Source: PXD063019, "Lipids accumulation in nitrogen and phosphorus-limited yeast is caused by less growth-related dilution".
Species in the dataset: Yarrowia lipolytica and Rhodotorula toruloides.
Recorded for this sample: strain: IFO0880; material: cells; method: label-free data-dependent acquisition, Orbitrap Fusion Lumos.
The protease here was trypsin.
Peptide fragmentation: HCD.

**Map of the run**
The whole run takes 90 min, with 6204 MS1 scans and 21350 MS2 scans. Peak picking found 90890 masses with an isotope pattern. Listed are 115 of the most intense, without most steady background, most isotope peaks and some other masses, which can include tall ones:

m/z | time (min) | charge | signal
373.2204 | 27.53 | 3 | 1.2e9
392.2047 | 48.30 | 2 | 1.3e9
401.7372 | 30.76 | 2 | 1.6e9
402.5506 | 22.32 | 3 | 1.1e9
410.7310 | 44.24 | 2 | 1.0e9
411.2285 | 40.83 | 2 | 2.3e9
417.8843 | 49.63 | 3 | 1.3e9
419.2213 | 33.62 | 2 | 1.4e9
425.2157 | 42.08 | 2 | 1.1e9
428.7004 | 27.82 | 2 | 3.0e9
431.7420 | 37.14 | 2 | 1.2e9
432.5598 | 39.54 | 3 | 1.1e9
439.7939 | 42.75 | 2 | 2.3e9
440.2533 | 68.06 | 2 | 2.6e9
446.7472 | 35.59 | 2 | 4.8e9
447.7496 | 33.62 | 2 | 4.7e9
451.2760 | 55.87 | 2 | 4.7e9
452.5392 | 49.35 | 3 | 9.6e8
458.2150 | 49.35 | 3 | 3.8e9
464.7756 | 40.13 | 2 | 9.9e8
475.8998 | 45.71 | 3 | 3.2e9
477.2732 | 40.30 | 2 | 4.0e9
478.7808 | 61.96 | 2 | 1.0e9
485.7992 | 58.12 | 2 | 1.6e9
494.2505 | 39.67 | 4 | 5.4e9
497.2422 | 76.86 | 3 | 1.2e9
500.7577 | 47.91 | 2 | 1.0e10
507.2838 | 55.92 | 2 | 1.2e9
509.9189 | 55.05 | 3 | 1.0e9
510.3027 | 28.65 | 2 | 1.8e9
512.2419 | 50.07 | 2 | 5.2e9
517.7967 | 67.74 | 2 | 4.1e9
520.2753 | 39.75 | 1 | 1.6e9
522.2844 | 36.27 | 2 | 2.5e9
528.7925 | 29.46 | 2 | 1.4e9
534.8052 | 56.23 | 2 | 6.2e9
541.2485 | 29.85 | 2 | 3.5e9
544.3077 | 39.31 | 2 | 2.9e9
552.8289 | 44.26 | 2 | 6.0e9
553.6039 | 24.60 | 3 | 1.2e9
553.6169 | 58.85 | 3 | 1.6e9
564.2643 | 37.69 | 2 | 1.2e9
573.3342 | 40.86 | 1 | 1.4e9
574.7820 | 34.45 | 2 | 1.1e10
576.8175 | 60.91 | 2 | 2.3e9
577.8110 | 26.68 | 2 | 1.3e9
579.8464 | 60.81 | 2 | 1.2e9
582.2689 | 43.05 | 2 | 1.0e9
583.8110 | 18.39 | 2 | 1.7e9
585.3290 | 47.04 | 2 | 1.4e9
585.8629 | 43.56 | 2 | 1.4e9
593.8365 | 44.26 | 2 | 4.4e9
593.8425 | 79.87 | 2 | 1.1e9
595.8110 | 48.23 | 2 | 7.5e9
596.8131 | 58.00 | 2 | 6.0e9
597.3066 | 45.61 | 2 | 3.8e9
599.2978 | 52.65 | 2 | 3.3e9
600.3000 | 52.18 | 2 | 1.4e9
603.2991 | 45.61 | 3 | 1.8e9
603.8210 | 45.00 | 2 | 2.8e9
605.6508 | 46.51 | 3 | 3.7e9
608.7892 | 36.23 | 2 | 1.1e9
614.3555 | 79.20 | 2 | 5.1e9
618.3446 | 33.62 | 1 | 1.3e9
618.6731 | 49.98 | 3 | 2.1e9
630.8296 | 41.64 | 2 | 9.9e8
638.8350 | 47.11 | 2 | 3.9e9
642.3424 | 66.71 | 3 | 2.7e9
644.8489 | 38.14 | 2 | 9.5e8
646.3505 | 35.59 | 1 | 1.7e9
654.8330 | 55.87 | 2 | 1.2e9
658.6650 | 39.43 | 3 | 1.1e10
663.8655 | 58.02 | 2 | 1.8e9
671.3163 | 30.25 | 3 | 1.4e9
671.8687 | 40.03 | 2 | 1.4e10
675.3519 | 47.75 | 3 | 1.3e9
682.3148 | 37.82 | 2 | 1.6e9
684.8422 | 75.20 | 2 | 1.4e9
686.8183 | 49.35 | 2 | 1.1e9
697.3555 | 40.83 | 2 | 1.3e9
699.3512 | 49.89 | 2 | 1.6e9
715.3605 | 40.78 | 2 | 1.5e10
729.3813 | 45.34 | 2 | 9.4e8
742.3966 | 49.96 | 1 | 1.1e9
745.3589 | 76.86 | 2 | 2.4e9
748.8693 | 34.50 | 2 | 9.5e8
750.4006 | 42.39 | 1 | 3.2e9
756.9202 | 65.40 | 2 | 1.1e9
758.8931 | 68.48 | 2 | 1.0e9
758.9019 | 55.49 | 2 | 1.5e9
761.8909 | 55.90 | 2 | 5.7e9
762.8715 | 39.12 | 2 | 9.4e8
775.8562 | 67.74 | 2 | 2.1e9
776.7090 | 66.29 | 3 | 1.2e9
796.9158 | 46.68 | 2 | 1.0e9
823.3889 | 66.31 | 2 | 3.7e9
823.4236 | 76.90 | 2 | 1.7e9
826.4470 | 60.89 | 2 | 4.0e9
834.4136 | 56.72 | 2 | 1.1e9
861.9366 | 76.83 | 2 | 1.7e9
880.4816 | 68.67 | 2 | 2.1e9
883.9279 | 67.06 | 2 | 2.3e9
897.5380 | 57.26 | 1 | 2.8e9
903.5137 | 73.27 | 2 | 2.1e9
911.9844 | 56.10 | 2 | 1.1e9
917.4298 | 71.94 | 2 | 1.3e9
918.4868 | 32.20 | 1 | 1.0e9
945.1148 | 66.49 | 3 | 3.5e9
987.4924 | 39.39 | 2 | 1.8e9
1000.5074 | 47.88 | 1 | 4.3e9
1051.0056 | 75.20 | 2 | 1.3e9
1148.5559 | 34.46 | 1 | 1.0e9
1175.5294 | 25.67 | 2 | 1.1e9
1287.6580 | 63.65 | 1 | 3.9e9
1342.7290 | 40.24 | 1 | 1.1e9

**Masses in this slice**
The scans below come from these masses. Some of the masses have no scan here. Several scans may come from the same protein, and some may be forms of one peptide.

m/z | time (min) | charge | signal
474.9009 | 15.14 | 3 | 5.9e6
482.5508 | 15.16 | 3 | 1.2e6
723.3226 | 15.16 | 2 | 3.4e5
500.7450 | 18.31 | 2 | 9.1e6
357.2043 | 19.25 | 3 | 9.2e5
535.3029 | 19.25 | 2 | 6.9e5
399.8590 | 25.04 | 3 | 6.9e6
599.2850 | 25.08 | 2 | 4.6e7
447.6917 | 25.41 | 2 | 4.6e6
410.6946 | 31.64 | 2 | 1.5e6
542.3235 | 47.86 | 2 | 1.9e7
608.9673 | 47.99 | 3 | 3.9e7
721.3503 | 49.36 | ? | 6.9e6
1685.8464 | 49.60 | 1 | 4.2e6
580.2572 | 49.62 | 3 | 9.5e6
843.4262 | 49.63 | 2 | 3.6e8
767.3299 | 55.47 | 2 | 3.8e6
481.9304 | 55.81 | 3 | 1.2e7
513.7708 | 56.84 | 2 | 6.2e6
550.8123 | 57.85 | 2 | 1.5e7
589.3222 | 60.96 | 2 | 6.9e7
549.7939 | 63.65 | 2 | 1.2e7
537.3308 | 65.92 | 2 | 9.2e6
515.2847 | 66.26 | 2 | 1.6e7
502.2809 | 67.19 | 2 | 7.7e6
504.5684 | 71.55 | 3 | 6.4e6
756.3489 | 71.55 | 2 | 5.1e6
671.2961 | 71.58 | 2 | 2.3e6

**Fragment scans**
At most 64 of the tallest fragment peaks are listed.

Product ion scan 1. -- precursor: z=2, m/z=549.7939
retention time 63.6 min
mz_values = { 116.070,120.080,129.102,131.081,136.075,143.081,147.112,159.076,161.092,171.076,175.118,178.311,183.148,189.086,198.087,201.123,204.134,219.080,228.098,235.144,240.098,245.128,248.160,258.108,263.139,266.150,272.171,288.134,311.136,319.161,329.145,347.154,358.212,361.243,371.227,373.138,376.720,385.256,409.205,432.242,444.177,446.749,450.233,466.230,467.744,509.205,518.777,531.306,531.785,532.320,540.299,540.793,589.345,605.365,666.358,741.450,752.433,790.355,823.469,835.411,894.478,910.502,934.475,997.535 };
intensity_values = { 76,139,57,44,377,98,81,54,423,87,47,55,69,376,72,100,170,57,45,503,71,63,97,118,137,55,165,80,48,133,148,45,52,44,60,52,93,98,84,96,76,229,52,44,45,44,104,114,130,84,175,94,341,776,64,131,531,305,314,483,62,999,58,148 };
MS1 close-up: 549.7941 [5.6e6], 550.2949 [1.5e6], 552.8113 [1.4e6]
Ranked matches: {"TSSAFPFITK": "99%"}
Peak annotations: 147.112 y1, 248.160 y2, 361.243 y3, 605.365 y5, 752.433 y6, 376.720 y6 2+, 823.469 y7, 910.502 y8, 997.535 y9, 189.086 b2, 347.154 b4, 129.102 y1-H2O, 446.749 y8-H2O 2+, 171.076 b2-H2O, 258.108 b3-H2O, 329.145 b4-H2O, 161.092 a2, 319.161 a4, 540.793 prec-H2O 2+, 131.081 int(SA-CO), 159.076 int(SA), 245.128 int(FP), 358.212 int(PFI), 120.080 immonium F

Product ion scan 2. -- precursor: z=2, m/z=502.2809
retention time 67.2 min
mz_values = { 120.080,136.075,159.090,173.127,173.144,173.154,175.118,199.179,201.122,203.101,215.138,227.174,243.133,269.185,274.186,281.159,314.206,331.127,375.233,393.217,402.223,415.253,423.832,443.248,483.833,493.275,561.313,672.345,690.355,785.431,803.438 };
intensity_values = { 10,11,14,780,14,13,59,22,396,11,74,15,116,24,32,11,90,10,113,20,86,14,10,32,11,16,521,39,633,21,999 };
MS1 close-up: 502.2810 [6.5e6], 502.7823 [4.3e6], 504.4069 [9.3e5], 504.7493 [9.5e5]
Ranked matches: {"SLLEWTVR": "99%"}
Peak annotations: 175.118 y1, 274.186 y2, 375.233 y3, 561.313 y4, 281.159 y4 2+, 690.355 y5, 803.438 y6, 402.223 y6 2+, 201.122 b2, 314.206 b3, 443.248 b4, 672.345 y5-H2O, 785.431 y6-H2O, 393.217 y6-H2O 2+, 173.127 a2, 415.253 a4, 493.275 prec-H2O 2+, 199.179 int(LL-CO), 215.138 int(LE-CO), 227.174 int(LL), 243.133 int(LE), 159.090 immonium W

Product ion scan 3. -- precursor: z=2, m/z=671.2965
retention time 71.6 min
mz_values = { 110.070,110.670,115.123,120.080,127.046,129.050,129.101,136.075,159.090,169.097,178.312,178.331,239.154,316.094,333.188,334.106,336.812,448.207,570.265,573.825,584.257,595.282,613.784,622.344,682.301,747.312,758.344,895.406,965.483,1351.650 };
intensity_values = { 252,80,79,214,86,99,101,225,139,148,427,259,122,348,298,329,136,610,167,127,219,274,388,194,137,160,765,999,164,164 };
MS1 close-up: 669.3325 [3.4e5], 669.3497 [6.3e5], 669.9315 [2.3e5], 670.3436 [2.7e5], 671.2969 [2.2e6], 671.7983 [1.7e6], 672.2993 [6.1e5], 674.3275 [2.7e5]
Ranked matches: {"DSMIHYFDGTR": "99%"}
Peak annotations: 333.188 y3, 595.282 y5, 758.344 y6, 895.406 y7, 570.265 y9 2+, 613.784 y10 2+, 334.106 b3, 747.312 b6, 316.094 b3-H2O, 110.070 immonium H, 120.080 immonium F, 136.075 immonium Y

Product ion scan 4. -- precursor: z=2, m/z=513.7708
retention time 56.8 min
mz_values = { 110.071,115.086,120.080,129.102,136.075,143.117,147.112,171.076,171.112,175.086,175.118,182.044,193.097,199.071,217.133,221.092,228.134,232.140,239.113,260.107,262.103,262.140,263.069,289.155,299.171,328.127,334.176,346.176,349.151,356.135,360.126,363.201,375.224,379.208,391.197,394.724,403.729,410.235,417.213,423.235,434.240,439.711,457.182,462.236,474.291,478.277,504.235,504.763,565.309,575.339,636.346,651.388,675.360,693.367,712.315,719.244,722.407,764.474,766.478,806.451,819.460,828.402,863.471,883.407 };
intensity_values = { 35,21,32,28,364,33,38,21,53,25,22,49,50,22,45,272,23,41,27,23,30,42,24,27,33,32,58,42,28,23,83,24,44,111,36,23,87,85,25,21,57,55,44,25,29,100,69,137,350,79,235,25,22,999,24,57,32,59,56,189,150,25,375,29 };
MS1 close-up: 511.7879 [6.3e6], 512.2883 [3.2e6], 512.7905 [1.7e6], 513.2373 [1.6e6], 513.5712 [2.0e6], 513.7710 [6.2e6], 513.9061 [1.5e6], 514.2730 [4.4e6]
Ranked matches: {"YGLGASVFGR": "99%"}
Peak annotations: 175.118 y1, 232.140 y2, 379.208 y3, 478.277 y4, 565.309 y5, 636.346 y6, 693.367 y7, 806.451 y8, 403.729 y8 2+, 863.471 y9, 221.092 b2, 334.176 b3, 391.197 b4, 462.236 b5, 675.360 y7-H2O, 394.724 y8-H2O 2+, 423.235 y9-H2O 2+, 193.097 a2, 363.201 a4, 434.240 a5, 504.763 prec-H2O 2+, 143.117 int(GL-CO), 171.112 int(GL), 228.134 int(GLG), 299.171 int(GLGA), 120.080 immonium F, 136.075 immonium Y

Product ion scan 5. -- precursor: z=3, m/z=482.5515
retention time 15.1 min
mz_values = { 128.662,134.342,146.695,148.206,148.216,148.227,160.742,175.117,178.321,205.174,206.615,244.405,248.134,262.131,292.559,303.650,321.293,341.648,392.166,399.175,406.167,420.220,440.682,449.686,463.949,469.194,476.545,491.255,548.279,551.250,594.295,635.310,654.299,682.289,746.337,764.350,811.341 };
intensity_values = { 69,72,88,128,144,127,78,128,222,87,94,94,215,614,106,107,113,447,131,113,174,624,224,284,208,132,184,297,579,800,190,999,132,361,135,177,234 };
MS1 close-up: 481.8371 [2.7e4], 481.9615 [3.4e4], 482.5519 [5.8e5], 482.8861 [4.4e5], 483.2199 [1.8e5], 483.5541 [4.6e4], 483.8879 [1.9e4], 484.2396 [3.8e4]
Ranked matches: {"IRQEMESGAGSTR, carrying an aluminium ion in place of three protons (+23.958 Da) at an undetermined site": "90%"}
Peak annotations: 175.117 y1, 420.220 y4, 491.255 y5, 548.279 y6, 635.310 y7, 764.350 y8, 551.250 b4, 682.289 b5, 341.648 b5 2+, 811.341 b6, 406.167 b6 2+, 449.686 b7 2+, 746.337 y8-H2O, 440.682 b7-H2O 2+, 469.194 b8-H2O 2+, 654.299 a5, 476.545 prec-H2O 3+

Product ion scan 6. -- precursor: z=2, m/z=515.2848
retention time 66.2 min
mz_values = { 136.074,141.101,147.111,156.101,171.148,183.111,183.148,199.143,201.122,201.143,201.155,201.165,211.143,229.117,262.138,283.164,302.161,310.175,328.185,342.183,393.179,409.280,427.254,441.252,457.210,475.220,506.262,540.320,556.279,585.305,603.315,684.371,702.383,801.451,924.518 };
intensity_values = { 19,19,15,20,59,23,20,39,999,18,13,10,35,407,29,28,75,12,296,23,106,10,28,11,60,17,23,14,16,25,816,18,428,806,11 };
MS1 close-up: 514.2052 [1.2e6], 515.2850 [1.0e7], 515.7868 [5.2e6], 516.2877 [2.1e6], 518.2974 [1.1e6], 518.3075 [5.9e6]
Ranked matches: {"DIVVPIMDK": "99%"}
Peak annotations: 147.111 y1, 262.138 y2, 393.179 y3, 506.262 y4, 603.315 y5, 302.161 y5 2+, 702.383 y6, 801.451 y7, 229.117 b2, 328.185 b3, 427.254 b4, 585.305 y5-H2O, 684.371 y6-H2O, 310.175 b3-H2O, 201.122 a2, 171.148 int(VV-CO), 183.148 int(PI-CO), 199.143 int(VV), 211.143 int(PI), 342.183 int(PIM), 409.280 int(IVVP), 441.252 int(VPIM), 457.210 int(PIMD)

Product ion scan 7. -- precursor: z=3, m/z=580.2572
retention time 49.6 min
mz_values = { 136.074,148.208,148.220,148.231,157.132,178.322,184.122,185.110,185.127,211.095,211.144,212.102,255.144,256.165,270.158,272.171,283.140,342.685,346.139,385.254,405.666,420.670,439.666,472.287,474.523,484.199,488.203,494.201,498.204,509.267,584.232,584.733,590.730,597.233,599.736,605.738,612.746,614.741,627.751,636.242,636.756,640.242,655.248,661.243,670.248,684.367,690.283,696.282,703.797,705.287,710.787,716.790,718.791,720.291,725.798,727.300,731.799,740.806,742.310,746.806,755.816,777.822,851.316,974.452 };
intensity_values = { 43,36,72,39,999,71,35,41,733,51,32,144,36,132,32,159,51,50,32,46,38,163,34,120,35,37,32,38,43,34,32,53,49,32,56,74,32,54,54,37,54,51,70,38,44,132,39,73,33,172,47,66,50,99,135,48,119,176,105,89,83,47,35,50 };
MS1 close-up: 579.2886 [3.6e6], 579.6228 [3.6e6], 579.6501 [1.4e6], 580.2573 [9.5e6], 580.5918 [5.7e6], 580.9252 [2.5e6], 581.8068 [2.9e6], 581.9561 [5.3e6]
Ranked matches: unassigned

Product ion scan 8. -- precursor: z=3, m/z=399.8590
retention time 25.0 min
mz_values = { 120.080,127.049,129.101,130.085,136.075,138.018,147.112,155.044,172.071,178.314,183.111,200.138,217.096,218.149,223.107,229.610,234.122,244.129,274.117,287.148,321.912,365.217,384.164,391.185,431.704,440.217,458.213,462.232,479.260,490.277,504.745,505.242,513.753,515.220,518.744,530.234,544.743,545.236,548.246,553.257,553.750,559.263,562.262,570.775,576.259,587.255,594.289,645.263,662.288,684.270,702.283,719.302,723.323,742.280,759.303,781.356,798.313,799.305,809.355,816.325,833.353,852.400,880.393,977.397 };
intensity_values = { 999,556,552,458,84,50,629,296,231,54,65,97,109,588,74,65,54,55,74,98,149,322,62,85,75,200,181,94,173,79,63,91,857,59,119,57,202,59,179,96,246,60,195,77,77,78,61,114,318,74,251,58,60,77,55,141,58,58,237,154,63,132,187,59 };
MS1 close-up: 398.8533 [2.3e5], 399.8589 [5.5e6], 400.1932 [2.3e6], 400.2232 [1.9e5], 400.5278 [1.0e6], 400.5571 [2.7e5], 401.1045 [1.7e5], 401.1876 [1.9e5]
Ranked matches: {"GNFREDNFAK": "99%"}
Peak annotations: 147.112 y1, 218.149 y2, 365.217 y3, 183.111 y3 2+, 479.260 y4, 594.289 y5, 723.323 y6, 440.217 y7 2+, 513.753 y8 2+, 570.775 y9 2+, 172.071 b2, 719.302 b6, 833.353 b7, 129.101 y1-H2O, 130.085 y1-NH3, 200.138 y2-H2O, 462.232 y4-NH3, 431.704 y7-NH3 2+, 504.745 y8-H2O 2+, 505.242 y8-NH3 2+, 562.262 y9-NH3 2+, 155.044 b2-NH3, 458.213 b4-NH3, 229.610 b4-NH3 2+, 587.255 b5-NH3, 702.283 b6-NH3, 816.325 b7-NH3, 515.220 int(REDN), 548.246 int(FRED), 120.080 immonium F

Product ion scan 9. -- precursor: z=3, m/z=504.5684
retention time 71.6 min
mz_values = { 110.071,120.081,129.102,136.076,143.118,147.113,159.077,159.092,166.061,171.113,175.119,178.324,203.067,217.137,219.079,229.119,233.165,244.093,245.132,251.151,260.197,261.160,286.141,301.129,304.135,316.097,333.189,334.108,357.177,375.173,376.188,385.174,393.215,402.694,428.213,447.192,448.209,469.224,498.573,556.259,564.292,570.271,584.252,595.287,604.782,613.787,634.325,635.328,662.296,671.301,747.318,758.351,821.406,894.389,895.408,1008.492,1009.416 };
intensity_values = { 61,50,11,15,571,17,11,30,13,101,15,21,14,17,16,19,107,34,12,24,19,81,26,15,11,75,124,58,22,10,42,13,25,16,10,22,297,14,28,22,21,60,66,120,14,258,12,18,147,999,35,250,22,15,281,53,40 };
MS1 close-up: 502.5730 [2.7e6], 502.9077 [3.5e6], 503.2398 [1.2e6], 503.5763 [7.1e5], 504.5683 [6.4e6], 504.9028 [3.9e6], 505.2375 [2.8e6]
Compared with scan 3, the neutral mass is about 170.10 Da heavier. Recurring here: that scan's y3, y5, y6, y7, y9 2+ and y10 2+.
Ranked matches: {"GLDSMIHYFDGTR": "99%"}
Peak annotations: 175.119 y1, 333.189 y3, 595.287 y5, 758.351 y6, 895.408 y7, 1008.492 y8, 570.271 y9 2+, 613.787 y10 2+, 671.301 y11 2+, 171.113 b2, 286.141 b3, 604.782 y10-H2O 2+, 662.296 y11-H2O 2+, 143.118 a2, 498.573 prec-H2O 3+, 159.077 int(GT), 203.067 int(DS), 217.137 int(MI-CO), 219.079 int(SM), 229.119 int(LD), 245.132 int(MI), 251.151 int(IH), 301.129 int(HY), 316.097 int(DSM-H2O), 334.108 int(DSM), 447.192 int(LDSM), 469.224 int(SMIH), 110.071 immonium H, 120.081 immonium F, 136.076 immonium Y

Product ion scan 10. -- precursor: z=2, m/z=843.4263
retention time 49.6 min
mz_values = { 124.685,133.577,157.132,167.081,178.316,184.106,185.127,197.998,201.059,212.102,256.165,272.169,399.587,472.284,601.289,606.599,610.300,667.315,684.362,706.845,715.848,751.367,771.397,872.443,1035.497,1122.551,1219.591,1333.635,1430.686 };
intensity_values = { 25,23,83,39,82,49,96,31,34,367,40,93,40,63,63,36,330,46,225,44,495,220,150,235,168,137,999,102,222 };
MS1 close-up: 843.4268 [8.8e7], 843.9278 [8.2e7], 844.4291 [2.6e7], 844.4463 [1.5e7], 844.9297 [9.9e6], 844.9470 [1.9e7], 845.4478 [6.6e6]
Ranked matches: {"ALAPNPSYTSPDSIPR": "99%"}
Peak annotations: 272.169 y2, 472.284 y4, 684.362 y6, 771.397 y7, 872.443 y8, 1035.497 y9, 1122.551 y10, 1219.591 y11, 610.300 y11 2+, 1333.635 y12, 667.315 y12 2+, 1430.686 y13, 715.848 y13 2+, 751.367 y14 2+, 185.127 b2, 256.165 b3, 601.289 y11-H2O 2+, 706.845 y13-H2O 2+, 157.132 a2, 184.106 int(PN-CO), 212.102 int(PN)

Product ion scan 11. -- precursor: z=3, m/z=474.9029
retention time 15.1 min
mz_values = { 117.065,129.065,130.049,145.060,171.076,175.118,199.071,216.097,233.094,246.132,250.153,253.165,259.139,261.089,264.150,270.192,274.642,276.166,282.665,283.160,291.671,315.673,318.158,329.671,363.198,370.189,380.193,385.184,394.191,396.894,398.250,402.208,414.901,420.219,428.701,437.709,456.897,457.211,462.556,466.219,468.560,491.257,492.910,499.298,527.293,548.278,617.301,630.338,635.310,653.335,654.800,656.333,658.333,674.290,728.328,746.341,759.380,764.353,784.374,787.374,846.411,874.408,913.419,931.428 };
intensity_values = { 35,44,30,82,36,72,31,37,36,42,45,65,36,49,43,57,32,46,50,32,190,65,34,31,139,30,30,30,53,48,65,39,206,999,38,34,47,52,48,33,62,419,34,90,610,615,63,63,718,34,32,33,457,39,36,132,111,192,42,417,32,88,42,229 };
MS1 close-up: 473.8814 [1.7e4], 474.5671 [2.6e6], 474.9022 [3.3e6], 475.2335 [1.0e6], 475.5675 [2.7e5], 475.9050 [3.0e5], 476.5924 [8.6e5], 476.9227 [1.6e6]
Ranked matches: {"IRQEMESGAGSTR as its M+1 isotope": "90%"}
Peak annotations: 175.118 y1, 276.166 y2, 363.198 y3, 420.219 y4, 491.257 y5, 246.132 y5 2+, 548.278 y6, 274.642 y6 2+, 635.310 y7, 318.158 y7 2+, 764.353 y8, 654.800 y12 2+, 270.192 b2, 398.250 b3, 527.293 b4, 264.150 b4 2+, 658.333 b5, 329.671 b5 2+, 787.374 b6, 394.191 b6 2+, 874.408 b7, 437.709 b7 2+, 931.428 b8, 466.219 b8 2+, 259.139 y2-NH3, 402.208 y4-H2O, 617.301 y7-H2O, 746.341 y8-H2O, 253.165 b2-NH3, 385.184 b6-H2O 2+, 428.701 b7-H2O 2+, 913.419 b8-H2O, 457.211 b8-H2O 2+, 499.298 a4, 630.338 a5, 759.380 a6, 846.411 a7, 468.560 prec-H2O 3+, 117.065 int(SG-CO), 129.065 int(GA), 145.060 int(SG), 216.097 int(SGA), 233.094 int(EM-CO), 261.089 int(EM)

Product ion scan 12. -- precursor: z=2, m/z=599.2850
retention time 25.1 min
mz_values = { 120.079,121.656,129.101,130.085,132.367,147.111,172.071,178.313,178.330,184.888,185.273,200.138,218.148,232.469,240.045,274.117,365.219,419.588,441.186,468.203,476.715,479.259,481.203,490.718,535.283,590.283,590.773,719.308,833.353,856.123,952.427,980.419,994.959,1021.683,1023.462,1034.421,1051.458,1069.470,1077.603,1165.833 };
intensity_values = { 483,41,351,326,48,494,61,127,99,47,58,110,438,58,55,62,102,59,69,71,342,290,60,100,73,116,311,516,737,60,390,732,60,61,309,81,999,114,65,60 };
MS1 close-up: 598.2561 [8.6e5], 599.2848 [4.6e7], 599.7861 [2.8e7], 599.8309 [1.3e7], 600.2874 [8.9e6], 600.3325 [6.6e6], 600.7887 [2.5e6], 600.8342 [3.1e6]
The same neutral mass as scan 8, at another charge and at about the same time. Recurring here: scan 8's b2, b6, b7, y1, y2, y3 and y4.
Ranked matches: {"GNFREDNFAK": "99%"}
Peak annotations: 147.111 y1, 218.148 y2, 365.219 y3, 479.259 y4, 172.071 b2, 719.308 b6, 833.353 b7, 980.419 b8, 490.718 b8 2+, 1051.458 b9, 129.101 y1-H2O, 130.085 y1-NH3, 200.138 y2-H2O, 1034.421 b9-NH3, 952.427 a8, 1023.462 a9, 590.283 prec-H2O 2+, 590.773 prec-NH3 2+, 120.079 immonium F

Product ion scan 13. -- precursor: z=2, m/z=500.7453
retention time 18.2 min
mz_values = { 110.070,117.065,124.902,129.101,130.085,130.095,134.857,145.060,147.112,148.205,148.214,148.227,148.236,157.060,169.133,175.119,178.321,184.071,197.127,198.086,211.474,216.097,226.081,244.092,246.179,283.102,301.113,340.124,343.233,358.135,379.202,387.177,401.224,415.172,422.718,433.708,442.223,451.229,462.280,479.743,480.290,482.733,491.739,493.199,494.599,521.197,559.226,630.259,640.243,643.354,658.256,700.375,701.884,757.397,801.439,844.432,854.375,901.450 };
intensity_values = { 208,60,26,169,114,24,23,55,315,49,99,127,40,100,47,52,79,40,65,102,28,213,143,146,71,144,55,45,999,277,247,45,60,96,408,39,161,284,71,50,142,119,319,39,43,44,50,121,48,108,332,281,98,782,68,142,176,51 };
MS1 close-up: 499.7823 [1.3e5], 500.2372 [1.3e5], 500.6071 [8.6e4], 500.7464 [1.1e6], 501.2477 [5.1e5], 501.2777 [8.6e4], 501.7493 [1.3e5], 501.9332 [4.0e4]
Ranked matches: {"(ac)-GGSGGYHPVK": "99%"}
Peak annotations: 147.112 y1, 246.179 y2, 343.233 y3, 480.290 y4, 643.354 y5, 700.375 y6, 757.397 y7, 379.202 y7 2+, 844.432 y8, 422.718 y8 2+, 901.450 y9, 451.229 y9 2+, 157.060 b2, 244.092 b3, 301.113 b4, 358.135 b5, 521.197 b6, 658.256 b7, 854.375 b9, 129.101 y1-H2O, 130.085 y1-NH3, 462.280 y4-H2O, 442.223 y9-H2O 2+, 226.081 b3-H2O, 283.102 b4-H2O, 340.124 b5-H2O, 640.243 b7-H2O, 216.097 a3, 493.199 a6, 630.259 a7, 491.739 prec-H2O 2+, 117.065 int(GS-CO), 145.060 int(GS), 169.133 int(PV-CO), 197.127 int(PV), 415.172 int(GGYH), 110.070 immonium H

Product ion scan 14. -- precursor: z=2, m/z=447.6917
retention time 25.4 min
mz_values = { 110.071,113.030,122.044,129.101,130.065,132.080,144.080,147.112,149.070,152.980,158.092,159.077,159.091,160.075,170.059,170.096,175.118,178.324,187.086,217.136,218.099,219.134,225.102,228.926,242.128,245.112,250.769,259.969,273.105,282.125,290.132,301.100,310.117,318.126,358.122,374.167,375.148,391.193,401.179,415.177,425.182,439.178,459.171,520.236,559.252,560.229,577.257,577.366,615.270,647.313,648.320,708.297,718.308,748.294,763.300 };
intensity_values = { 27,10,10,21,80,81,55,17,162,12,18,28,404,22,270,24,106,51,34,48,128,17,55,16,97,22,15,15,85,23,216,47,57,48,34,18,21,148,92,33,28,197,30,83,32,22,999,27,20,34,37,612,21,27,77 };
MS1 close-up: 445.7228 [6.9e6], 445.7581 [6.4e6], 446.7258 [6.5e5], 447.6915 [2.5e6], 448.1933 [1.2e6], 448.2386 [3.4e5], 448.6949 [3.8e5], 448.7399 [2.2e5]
Ranked matches: {"WMGESER": "99%"}
Peak annotations: 175.118 y1, 391.193 y3, 520.236 y4, 577.257 y5, 708.297 y6, 318.126 b2, 375.148 b3, 158.092 y1-NH3, 374.167 y3-NH3, 559.252 y5-H2O, 560.229 y5-NH3, 290.132 a2, 439.178 prec-NH3 2+, 159.091 immonium W

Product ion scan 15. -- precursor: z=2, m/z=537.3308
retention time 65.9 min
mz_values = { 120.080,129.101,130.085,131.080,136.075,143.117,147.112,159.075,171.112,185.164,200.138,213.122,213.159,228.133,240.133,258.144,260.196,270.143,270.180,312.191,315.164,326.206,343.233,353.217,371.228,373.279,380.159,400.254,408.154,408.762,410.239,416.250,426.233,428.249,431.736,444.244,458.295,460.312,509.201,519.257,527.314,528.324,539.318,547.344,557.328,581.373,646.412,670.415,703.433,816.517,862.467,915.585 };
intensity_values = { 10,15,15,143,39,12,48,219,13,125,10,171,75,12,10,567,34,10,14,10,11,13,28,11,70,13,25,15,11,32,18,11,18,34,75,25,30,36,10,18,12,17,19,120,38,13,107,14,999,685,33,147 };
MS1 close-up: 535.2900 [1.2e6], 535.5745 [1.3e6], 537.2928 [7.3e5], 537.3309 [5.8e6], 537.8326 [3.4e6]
Ranked matches: {"SAVLGVSSLIK": "99%"}
Peak annotations: 147.112 y1, 260.196 y2, 373.279 y3, 460.312 y4, 547.344 y5, 646.412 y6, 703.433 y7, 816.517 y8, 408.762 y8 2+, 915.585 y9, 458.295 y9 2+, 159.075 b2, 258.144 b3, 371.228 b4, 428.249 b5, 527.314 b6, 129.101 y1-H2O, 130.085 y1-NH3, 240.133 b3-H2O, 353.217 b4-H2O, 410.239 b5-H2O, 131.080 a2, 343.233 a4, 400.254 a5, 528.324 prec-H2O 2+, 143.117 int(AV-CO), 171.112 int(AV), 185.164 int(VL-CO), 213.159 int(VL), 270.180 int(VLG)

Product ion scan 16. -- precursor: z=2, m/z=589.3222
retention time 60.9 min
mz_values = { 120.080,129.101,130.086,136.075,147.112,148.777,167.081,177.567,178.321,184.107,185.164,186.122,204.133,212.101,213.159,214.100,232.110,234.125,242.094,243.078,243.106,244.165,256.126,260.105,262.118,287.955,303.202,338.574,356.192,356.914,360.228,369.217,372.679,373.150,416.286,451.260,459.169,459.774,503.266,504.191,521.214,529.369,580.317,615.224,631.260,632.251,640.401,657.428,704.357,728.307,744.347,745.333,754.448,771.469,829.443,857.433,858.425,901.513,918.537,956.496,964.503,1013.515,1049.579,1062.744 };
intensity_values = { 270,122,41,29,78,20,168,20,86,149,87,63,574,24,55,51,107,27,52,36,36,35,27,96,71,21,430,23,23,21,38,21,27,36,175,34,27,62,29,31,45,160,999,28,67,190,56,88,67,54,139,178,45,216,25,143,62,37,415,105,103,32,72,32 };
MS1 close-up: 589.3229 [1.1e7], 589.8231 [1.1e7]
Ranked matches: {"QMFNQLIVGK": "99%"}
Peak annotations: 147.112 y1, 204.133 y2, 303.202 y3, 416.286 y4, 529.369 y5, 657.428 y6, 771.469 y7, 918.537 y8, 459.774 y8 2+, 1049.579 y9, 260.105 b2, 521.214 b4, 129.101 y1-H2O, 130.086 y1-NH3, 186.122 y2-H2O, 640.401 y6-NH3, 754.448 y7-NH3, 901.513 y8-NH3, 451.260 y8-NH3 2+, 242.094 b2-H2O, 243.078 b2-NH3, 504.191 b4-NH3, 631.260 b5-H2O, 632.251 b5-NH3, 744.347 b6-H2O, 745.333 b6-NH3, 857.433 b7-H2O, 956.496 b8-H2O, 1013.515 b9-H2O, 232.110 a2, 580.317 prec-H2O 2+, 185.164 int(IV-CO), 213.159 int(IV), 234.125 int(FN-CO), 243.106 int(NQ), 262.118 int(FN), 356.192 int(NQL), 120.080 immonium F

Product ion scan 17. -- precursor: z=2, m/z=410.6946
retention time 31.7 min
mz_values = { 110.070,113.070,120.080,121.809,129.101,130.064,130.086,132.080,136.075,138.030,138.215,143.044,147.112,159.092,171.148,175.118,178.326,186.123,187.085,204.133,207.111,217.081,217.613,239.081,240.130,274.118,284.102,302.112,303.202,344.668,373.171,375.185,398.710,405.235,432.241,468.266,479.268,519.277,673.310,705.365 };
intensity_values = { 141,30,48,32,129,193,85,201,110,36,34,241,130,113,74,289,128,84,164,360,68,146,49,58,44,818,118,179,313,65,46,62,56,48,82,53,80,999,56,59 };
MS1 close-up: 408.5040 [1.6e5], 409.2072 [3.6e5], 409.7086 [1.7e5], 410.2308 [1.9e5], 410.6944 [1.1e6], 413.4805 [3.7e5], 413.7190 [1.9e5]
Ranked matches: {"DWSEVGK": "99%"}
Peak annotations: 147.112 y1, 204.133 y2, 303.202 y3, 432.241 y4, 519.277 y5, 302.112 b2, 129.101 y1-H2O, 130.086 y1-NH3, 186.123 y2-H2O, 344.668 y6-NH3 2+, 284.102 b2-H2O, 274.118 a2, 217.081 int(SE), 373.171 int(SEVG), 159.092 immonium W

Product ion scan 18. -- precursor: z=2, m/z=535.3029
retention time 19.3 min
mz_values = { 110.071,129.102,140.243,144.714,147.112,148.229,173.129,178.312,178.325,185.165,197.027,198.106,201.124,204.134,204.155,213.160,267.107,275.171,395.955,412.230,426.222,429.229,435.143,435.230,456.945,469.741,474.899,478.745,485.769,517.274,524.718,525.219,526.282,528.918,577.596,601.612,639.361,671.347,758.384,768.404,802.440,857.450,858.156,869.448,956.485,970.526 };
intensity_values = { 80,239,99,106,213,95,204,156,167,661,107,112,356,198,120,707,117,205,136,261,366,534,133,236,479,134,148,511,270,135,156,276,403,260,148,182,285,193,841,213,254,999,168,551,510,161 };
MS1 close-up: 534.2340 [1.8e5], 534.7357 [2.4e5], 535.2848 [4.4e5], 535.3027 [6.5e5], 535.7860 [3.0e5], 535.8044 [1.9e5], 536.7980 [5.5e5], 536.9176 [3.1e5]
Ranked matches: {"VLVSAHTSAGK": "99%"}
Peak annotations: 147.112 y1, 204.134 y2, 275.171 y3, 671.347 y7, 758.384 y8, 857.450 y9, 429.229 y9 2+, 970.526 y10, 485.769 y10 2+, 213.160 b2, 129.102 y1-H2O, 185.165 a2, 110.071 immonium H

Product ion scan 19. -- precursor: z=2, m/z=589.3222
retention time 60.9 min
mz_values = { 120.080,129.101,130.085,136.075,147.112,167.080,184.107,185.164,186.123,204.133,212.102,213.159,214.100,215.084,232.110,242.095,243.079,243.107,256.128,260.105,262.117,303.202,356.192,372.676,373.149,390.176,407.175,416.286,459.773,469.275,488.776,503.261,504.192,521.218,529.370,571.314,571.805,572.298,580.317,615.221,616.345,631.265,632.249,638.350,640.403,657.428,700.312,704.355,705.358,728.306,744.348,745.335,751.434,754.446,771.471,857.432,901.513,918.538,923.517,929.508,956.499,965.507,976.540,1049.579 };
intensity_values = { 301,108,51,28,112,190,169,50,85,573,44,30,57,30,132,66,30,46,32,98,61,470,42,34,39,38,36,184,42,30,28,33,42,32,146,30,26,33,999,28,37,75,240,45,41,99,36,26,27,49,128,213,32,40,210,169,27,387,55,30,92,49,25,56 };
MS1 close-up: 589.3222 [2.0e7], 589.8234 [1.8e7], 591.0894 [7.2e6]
Same precursor as scan 16 and at about the same time. Shared peaks include that scan's y3, y4, y5, y6, y7, y8, y8 2+ and y9.
Ranked matches: {"QMFNQLIVGK": "99%"}
Peak annotations: 147.112 y1, 204.133 y2, 303.202 y3, 416.286 y4, 529.370 y5, 657.428 y6, 771.471 y7, 918.538 y8, 459.773 y8 2+, 1049.579 y9, 260.105 b2, 407.175 b3, 521.218 b4, 129.101 y1-H2O, 130.085 y1-NH3, 186.123 y2-H2O, 640.403 y6-NH3, 754.446 y7-NH3, 901.513 y8-NH3, 242.095 b2-H2O, 243.079 b2-NH3, 504.192 b4-NH3, 631.265 b5-H2O, 632.249 b5-NH3, 744.348 b6-H2O, 745.335 b6-NH3, 857.432 b7-H2O, 956.499 b8-H2O, 232.110 a2, 580.317 prec-H2O 2+, 185.164 int(IV-CO), 213.159 int(IV), 243.107 int(NQ), 262.117 int(FN), 356.192 int(NQL), 390.176 int(FNQ), 469.275 int(NQLI), 503.261 int(FNQL), 120.080 immonium F

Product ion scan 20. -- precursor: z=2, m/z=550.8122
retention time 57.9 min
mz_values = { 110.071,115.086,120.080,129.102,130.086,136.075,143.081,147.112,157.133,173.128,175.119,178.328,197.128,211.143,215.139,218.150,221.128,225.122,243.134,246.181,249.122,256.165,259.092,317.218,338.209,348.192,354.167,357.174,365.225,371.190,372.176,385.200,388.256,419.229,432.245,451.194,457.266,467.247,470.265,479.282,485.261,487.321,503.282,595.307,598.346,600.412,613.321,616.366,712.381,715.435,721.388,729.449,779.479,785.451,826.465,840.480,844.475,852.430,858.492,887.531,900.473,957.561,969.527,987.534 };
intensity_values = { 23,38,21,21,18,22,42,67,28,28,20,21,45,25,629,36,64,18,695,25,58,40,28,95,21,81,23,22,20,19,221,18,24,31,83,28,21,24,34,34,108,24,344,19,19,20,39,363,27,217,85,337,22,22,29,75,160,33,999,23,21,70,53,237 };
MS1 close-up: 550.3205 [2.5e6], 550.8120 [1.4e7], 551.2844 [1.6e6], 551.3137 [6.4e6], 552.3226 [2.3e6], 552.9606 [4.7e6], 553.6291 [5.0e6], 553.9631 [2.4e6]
Ranked matches: {"LEELIADAVK": "99%"}
Peak annotations: 147.112 y1, 246.181 y2, 317.218 y3, 432.245 y4, 503.282 y5, 616.366 y6, 729.449 y7, 365.225 y7 2+, 858.492 y8, 987.534 y9, 243.134 b2, 372.176 b3, 485.261 b4, 598.346 b5, 129.102 y1-H2O, 130.086 y1-NH3, 840.480 y8-H2O, 969.527 y9-H2O, 225.122 b2-H2O, 354.167 b3-H2O, 467.247 b4-H2O, 215.139 a2, 457.266 a4, 259.092 int(EE), 357.174 int(ADAV), 371.190 int(IADA)

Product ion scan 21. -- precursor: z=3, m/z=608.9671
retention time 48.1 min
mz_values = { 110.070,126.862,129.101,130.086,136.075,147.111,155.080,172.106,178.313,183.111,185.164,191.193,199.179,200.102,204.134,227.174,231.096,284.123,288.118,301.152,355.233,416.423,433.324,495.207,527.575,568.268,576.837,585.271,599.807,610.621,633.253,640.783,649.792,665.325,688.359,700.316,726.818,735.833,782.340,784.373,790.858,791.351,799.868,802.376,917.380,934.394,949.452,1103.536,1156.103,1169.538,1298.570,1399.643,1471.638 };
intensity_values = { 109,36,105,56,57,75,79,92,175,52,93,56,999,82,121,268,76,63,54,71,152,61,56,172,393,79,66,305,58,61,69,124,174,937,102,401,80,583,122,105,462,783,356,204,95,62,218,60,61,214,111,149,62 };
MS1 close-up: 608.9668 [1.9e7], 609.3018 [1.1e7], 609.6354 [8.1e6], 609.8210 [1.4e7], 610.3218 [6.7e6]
Ranked matches: {"LIQATEGYFHPSNYGK": "99%"}
Peak annotations: 147.111 y1, 204.134 y2, 568.268 y5, 665.325 y6, 802.376 y7, 949.452 y8, 1169.538 y10, 585.271 y10 2+, 1298.570 y11, 649.792 y11 2+, 1399.643 y12, 700.316 y12 2+, 735.833 y13 2+, 799.868 y14 2+, 227.174 b2, 355.233 b3, 129.101 y1-H2O, 130.086 y1-NH3, 784.373 y7-H2O, 640.783 y11-H2O 2+, 726.818 y13-H2O 2+, 790.858 y14-H2O 2+, 791.351 y14-NH3 2+, 199.179 a2, 172.106 int(QA-CO), 200.102 int(QA), 231.096 int(TE), 288.118 int(TEG), 301.152 int(QAT), 110.070 immonium H, 136.075 immonium Y

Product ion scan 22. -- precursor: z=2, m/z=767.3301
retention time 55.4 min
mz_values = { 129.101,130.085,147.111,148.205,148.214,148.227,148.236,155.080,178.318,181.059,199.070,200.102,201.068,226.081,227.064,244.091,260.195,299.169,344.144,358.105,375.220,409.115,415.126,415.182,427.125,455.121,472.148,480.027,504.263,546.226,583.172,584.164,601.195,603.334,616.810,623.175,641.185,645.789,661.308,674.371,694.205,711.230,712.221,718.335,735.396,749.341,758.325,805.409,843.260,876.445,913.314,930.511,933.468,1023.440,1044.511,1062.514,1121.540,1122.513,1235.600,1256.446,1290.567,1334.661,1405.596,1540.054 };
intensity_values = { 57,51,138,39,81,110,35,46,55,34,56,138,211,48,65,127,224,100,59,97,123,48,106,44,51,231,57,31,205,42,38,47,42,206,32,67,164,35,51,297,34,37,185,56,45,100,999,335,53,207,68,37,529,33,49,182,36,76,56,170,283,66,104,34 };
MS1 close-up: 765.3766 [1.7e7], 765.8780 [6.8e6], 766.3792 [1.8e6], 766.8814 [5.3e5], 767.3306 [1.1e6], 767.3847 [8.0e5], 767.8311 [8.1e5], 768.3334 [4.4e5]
Ranked matches: {"QDC(nem)EGAMAVEDIK": "99%"}
Peak annotations: 147.111 y1, 260.195 y2, 375.220 y3, 504.263 y4, 603.334 y5, 674.371 y6, 805.409 y7, 876.445 y8, 933.468 y9, 1062.514 y10, 1290.567 y11, 645.789 y11 2+, 1405.596 y12, 244.091 b2, 472.148 b3, 601.195 b4, 129.101 y1-H2O, 130.085 y1-NH3, 1044.511 y10-H2O, 226.081 b2-H2O, 227.064 b2-NH3, 455.121 b3-NH3, 583.172 b4-H2O, 584.164 b4-NH3, 641.185 b5-NH3, 711.230 b6-H2O, 712.221 b6-NH3, 843.260 b7-NH3, 913.314 b8-H2O, 1256.446 b11-H2O, 758.325 prec-H2O 2+, 344.144 int(VED), 358.105 int(C(nem)E), 415.126 int(C(nem)EG), 415.182 int(AVED)

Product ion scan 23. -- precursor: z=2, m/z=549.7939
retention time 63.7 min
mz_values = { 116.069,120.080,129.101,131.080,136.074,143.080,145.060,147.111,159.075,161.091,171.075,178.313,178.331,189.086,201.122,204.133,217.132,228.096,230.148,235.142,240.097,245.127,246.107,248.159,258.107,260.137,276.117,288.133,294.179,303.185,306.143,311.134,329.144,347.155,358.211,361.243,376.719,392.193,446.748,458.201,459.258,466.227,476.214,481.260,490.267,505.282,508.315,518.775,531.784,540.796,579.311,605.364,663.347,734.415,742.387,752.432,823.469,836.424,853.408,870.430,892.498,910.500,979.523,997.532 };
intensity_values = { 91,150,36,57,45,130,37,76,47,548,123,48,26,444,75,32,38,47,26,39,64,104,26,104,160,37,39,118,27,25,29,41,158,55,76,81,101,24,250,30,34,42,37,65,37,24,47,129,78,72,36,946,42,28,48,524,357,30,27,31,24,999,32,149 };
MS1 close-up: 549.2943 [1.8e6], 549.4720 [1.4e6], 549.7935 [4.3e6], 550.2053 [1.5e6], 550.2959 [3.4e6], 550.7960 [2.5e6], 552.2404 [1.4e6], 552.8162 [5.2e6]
Same precursor as scan 1 and at about the same time. Recurring here: scan 1's y2, y3, y5, y6, y6 2+, y7, y8 and y9.
Ranked matches: {"TSSAFPFITK": "99%"}
Peak annotations: 147.111 y1, 248.159 y2, 361.243 y3, 508.315 y4, 605.364 y5, 303.185 y5 2+, 752.432 y6, 376.719 y6 2+, 823.469 y7, 910.500 y8, 997.532 y9, 189.086 b2, 276.117 b3, 347.155 b4, 129.101 y1-H2O, 230.148 y2-H2O, 294.179 y5-H2O 2+, 734.415 y6-H2O, 892.498 y8-H2O, 446.748 y8-H2O 2+, 979.523 y9-H2O, 490.267 y9-H2O 2+, 171.075 b2-H2O, 258.107 b3-H2O, 329.144 b4-H2O, 476.214 b5-H2O, 161.091 a2, 131.080 int(SA-CO), 159.075 int(SA), 217.132 int(FP-CO), 228.096 int(SSA-H2O), 245.127 int(FP), 246.107 int(SSA), 288.133 int(SAF-H2O), 306.143 int(SAF), 358.211 int(PFI), 392.193 int(FPF), 459.258 int(PFIT), 505.282 int(FPFI), 120.080 immonium F

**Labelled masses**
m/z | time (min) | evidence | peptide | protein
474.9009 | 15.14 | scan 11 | IRQEMESGAGSTR as its M+1 isotope | vesicle-fusing ATPase (A0A511KFC3)
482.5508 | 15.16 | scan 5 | IRQEMESGAGSTR and an aluminium ion in place of three protons (+23.958 Da), position not fixed by the fragments | vesicle-fusing ATPase (A0A511KFC3)
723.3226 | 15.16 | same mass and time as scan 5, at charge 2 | IRQEMESGAGSTR and an aluminium ion in place of three protons (+23.958 Da), position not fixed by the fragments | vesicle-fusing ATPase (A0A511KFC3)
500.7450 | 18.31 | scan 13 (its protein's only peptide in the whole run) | (ac)-GGSGGYHPVK | RHTO0S23e00584g1_1 (A0A061BGK3) (rests on one peptide)
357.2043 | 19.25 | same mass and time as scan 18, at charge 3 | VLVSAHTSAGK | BY PROTMAP: gi|647394422|emb|CDR35651.1| RHTO0S01e04082g1_1 [Rhodosporidium toruloides] (A0A0K3CKK7)
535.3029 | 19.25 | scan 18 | VLVSAHTSAGK | BY PROTMAP: gi|647394422|emb|CDR35651.1| RHTO0S01e04082g1_1 [Rhodosporidium toruloides] (A0A0K3CKK7)
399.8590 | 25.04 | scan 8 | GNFREDNFAK | BY PROTMAP: gi|647394422|emb|CDR35651.1| RHTO0S01e04082g1_1 [Rhodosporidium toruloides] (A0A0K3CKK7)
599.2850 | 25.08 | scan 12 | GNFREDNFAK | BY PROTMAP: gi|647394422|emb|CDR35651.1| RHTO0S01e04082g1_1 [Rhodosporidium toruloides] (A0A0K3CKK7)
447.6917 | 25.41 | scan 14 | WMGESER | vesicle-fusing ATPase (A0A511KFC3)
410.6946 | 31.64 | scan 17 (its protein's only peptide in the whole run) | DWSEVGK | N2227-like protein-domain containing protein (A0A2T0AH79) (rests on one peptide)
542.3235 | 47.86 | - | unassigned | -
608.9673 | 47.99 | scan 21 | LIQATEGYFHPSNYGK | vesicle-fusing ATPase (A0A511KFC3)
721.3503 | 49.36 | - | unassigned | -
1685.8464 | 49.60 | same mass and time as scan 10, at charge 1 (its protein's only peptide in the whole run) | ALAPNPSYTSPDSIPR | 60s ribosomal protein l7 (A0A2T0ACG3) (rests on one peptide)
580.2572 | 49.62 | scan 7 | unassigned | -
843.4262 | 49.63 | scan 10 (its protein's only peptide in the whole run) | ALAPNPSYTSPDSIPR | 60s ribosomal protein l7 (A0A2T0ACG3) (rests on one peptide)
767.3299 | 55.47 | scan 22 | QDC(nem)EGAMAVEDIK | ADP-ribosylation factor-related protein 1 (A0A511KEL7)
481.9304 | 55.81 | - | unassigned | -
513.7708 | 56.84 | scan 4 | YGLGASVFGR | Meiotic sister-chromatid recombination aldehyde dehydrogenase (A0A2S9ZZE0)
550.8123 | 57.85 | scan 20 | LEELIADAVK | Meiotic sister-chromatid recombination aldehyde dehydrogenase (A0A2S9ZZE0)
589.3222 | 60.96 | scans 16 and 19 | QMFNQLIVGK | ADP-ribosylation factor-related protein 1 (A0A511KEL7)
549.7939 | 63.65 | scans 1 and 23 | TSSAFPFITK | a variant or close relative of vesicle-fusing ATPase (A0A511KFC3)
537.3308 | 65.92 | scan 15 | SAVLGVSSLIK | a variant or close relative of vesicle-fusing ATPase (A0A511KFC3)
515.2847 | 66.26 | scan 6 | DIVVPIMDK | vesicle-fusing ATPase (A0A511KFC3)
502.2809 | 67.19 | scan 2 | SLLEWTVR | Meiotic sister-chromatid recombination aldehyde dehydrogenase (A0A2S9ZZE0)
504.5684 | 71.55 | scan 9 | GLDSMIHYFDGTR | vesicle-fusing ATPase (A0A511KFC3)
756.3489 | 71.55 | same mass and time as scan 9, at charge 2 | GLDSMIHYFDGTR | vesicle-fusing ATPase (A0A511KFC3)
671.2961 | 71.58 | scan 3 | DSMIHYFDGTR | vesicle-fusing ATPase (A0A511KFC3)

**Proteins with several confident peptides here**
- Scans 1, 3, 5, 6, 9, 11, 14, 15, 21 and 23: 8 peptides of vesicle-fusing ATPase (Rt10032_c07g3090, A0A511KFC3) or of its close relatives.
- Scans 2, 4 and 20: 3 peptides of Meiotic sister-chromatid recombination aldehyde dehydrogenase (AAT19DRAFT_10657, A0A2S9ZZE0). These scans cover residues 147-154, 421-430 and 495-504 of its 621 residues.
- Scans 8, 12 and 18: 2 peptides of BY PROTMAP: gi|647394422|emb|CDR35651.1| RHTO0S01e04082g1_1 [Rhodosporidium toruloides] (FGENESH: predicted gene_10.176, A0A0K3CKK7). These scans cover residues 180-190 and 359-368 of its 1089 residues.
- Scans 16, 19 and 22: 2 peptides of ADP-ribosylation factor-related protein 1 (Rt10032_c06g2789, A0A511KEL7). These scans cover residues 135-157 of its 203 residues.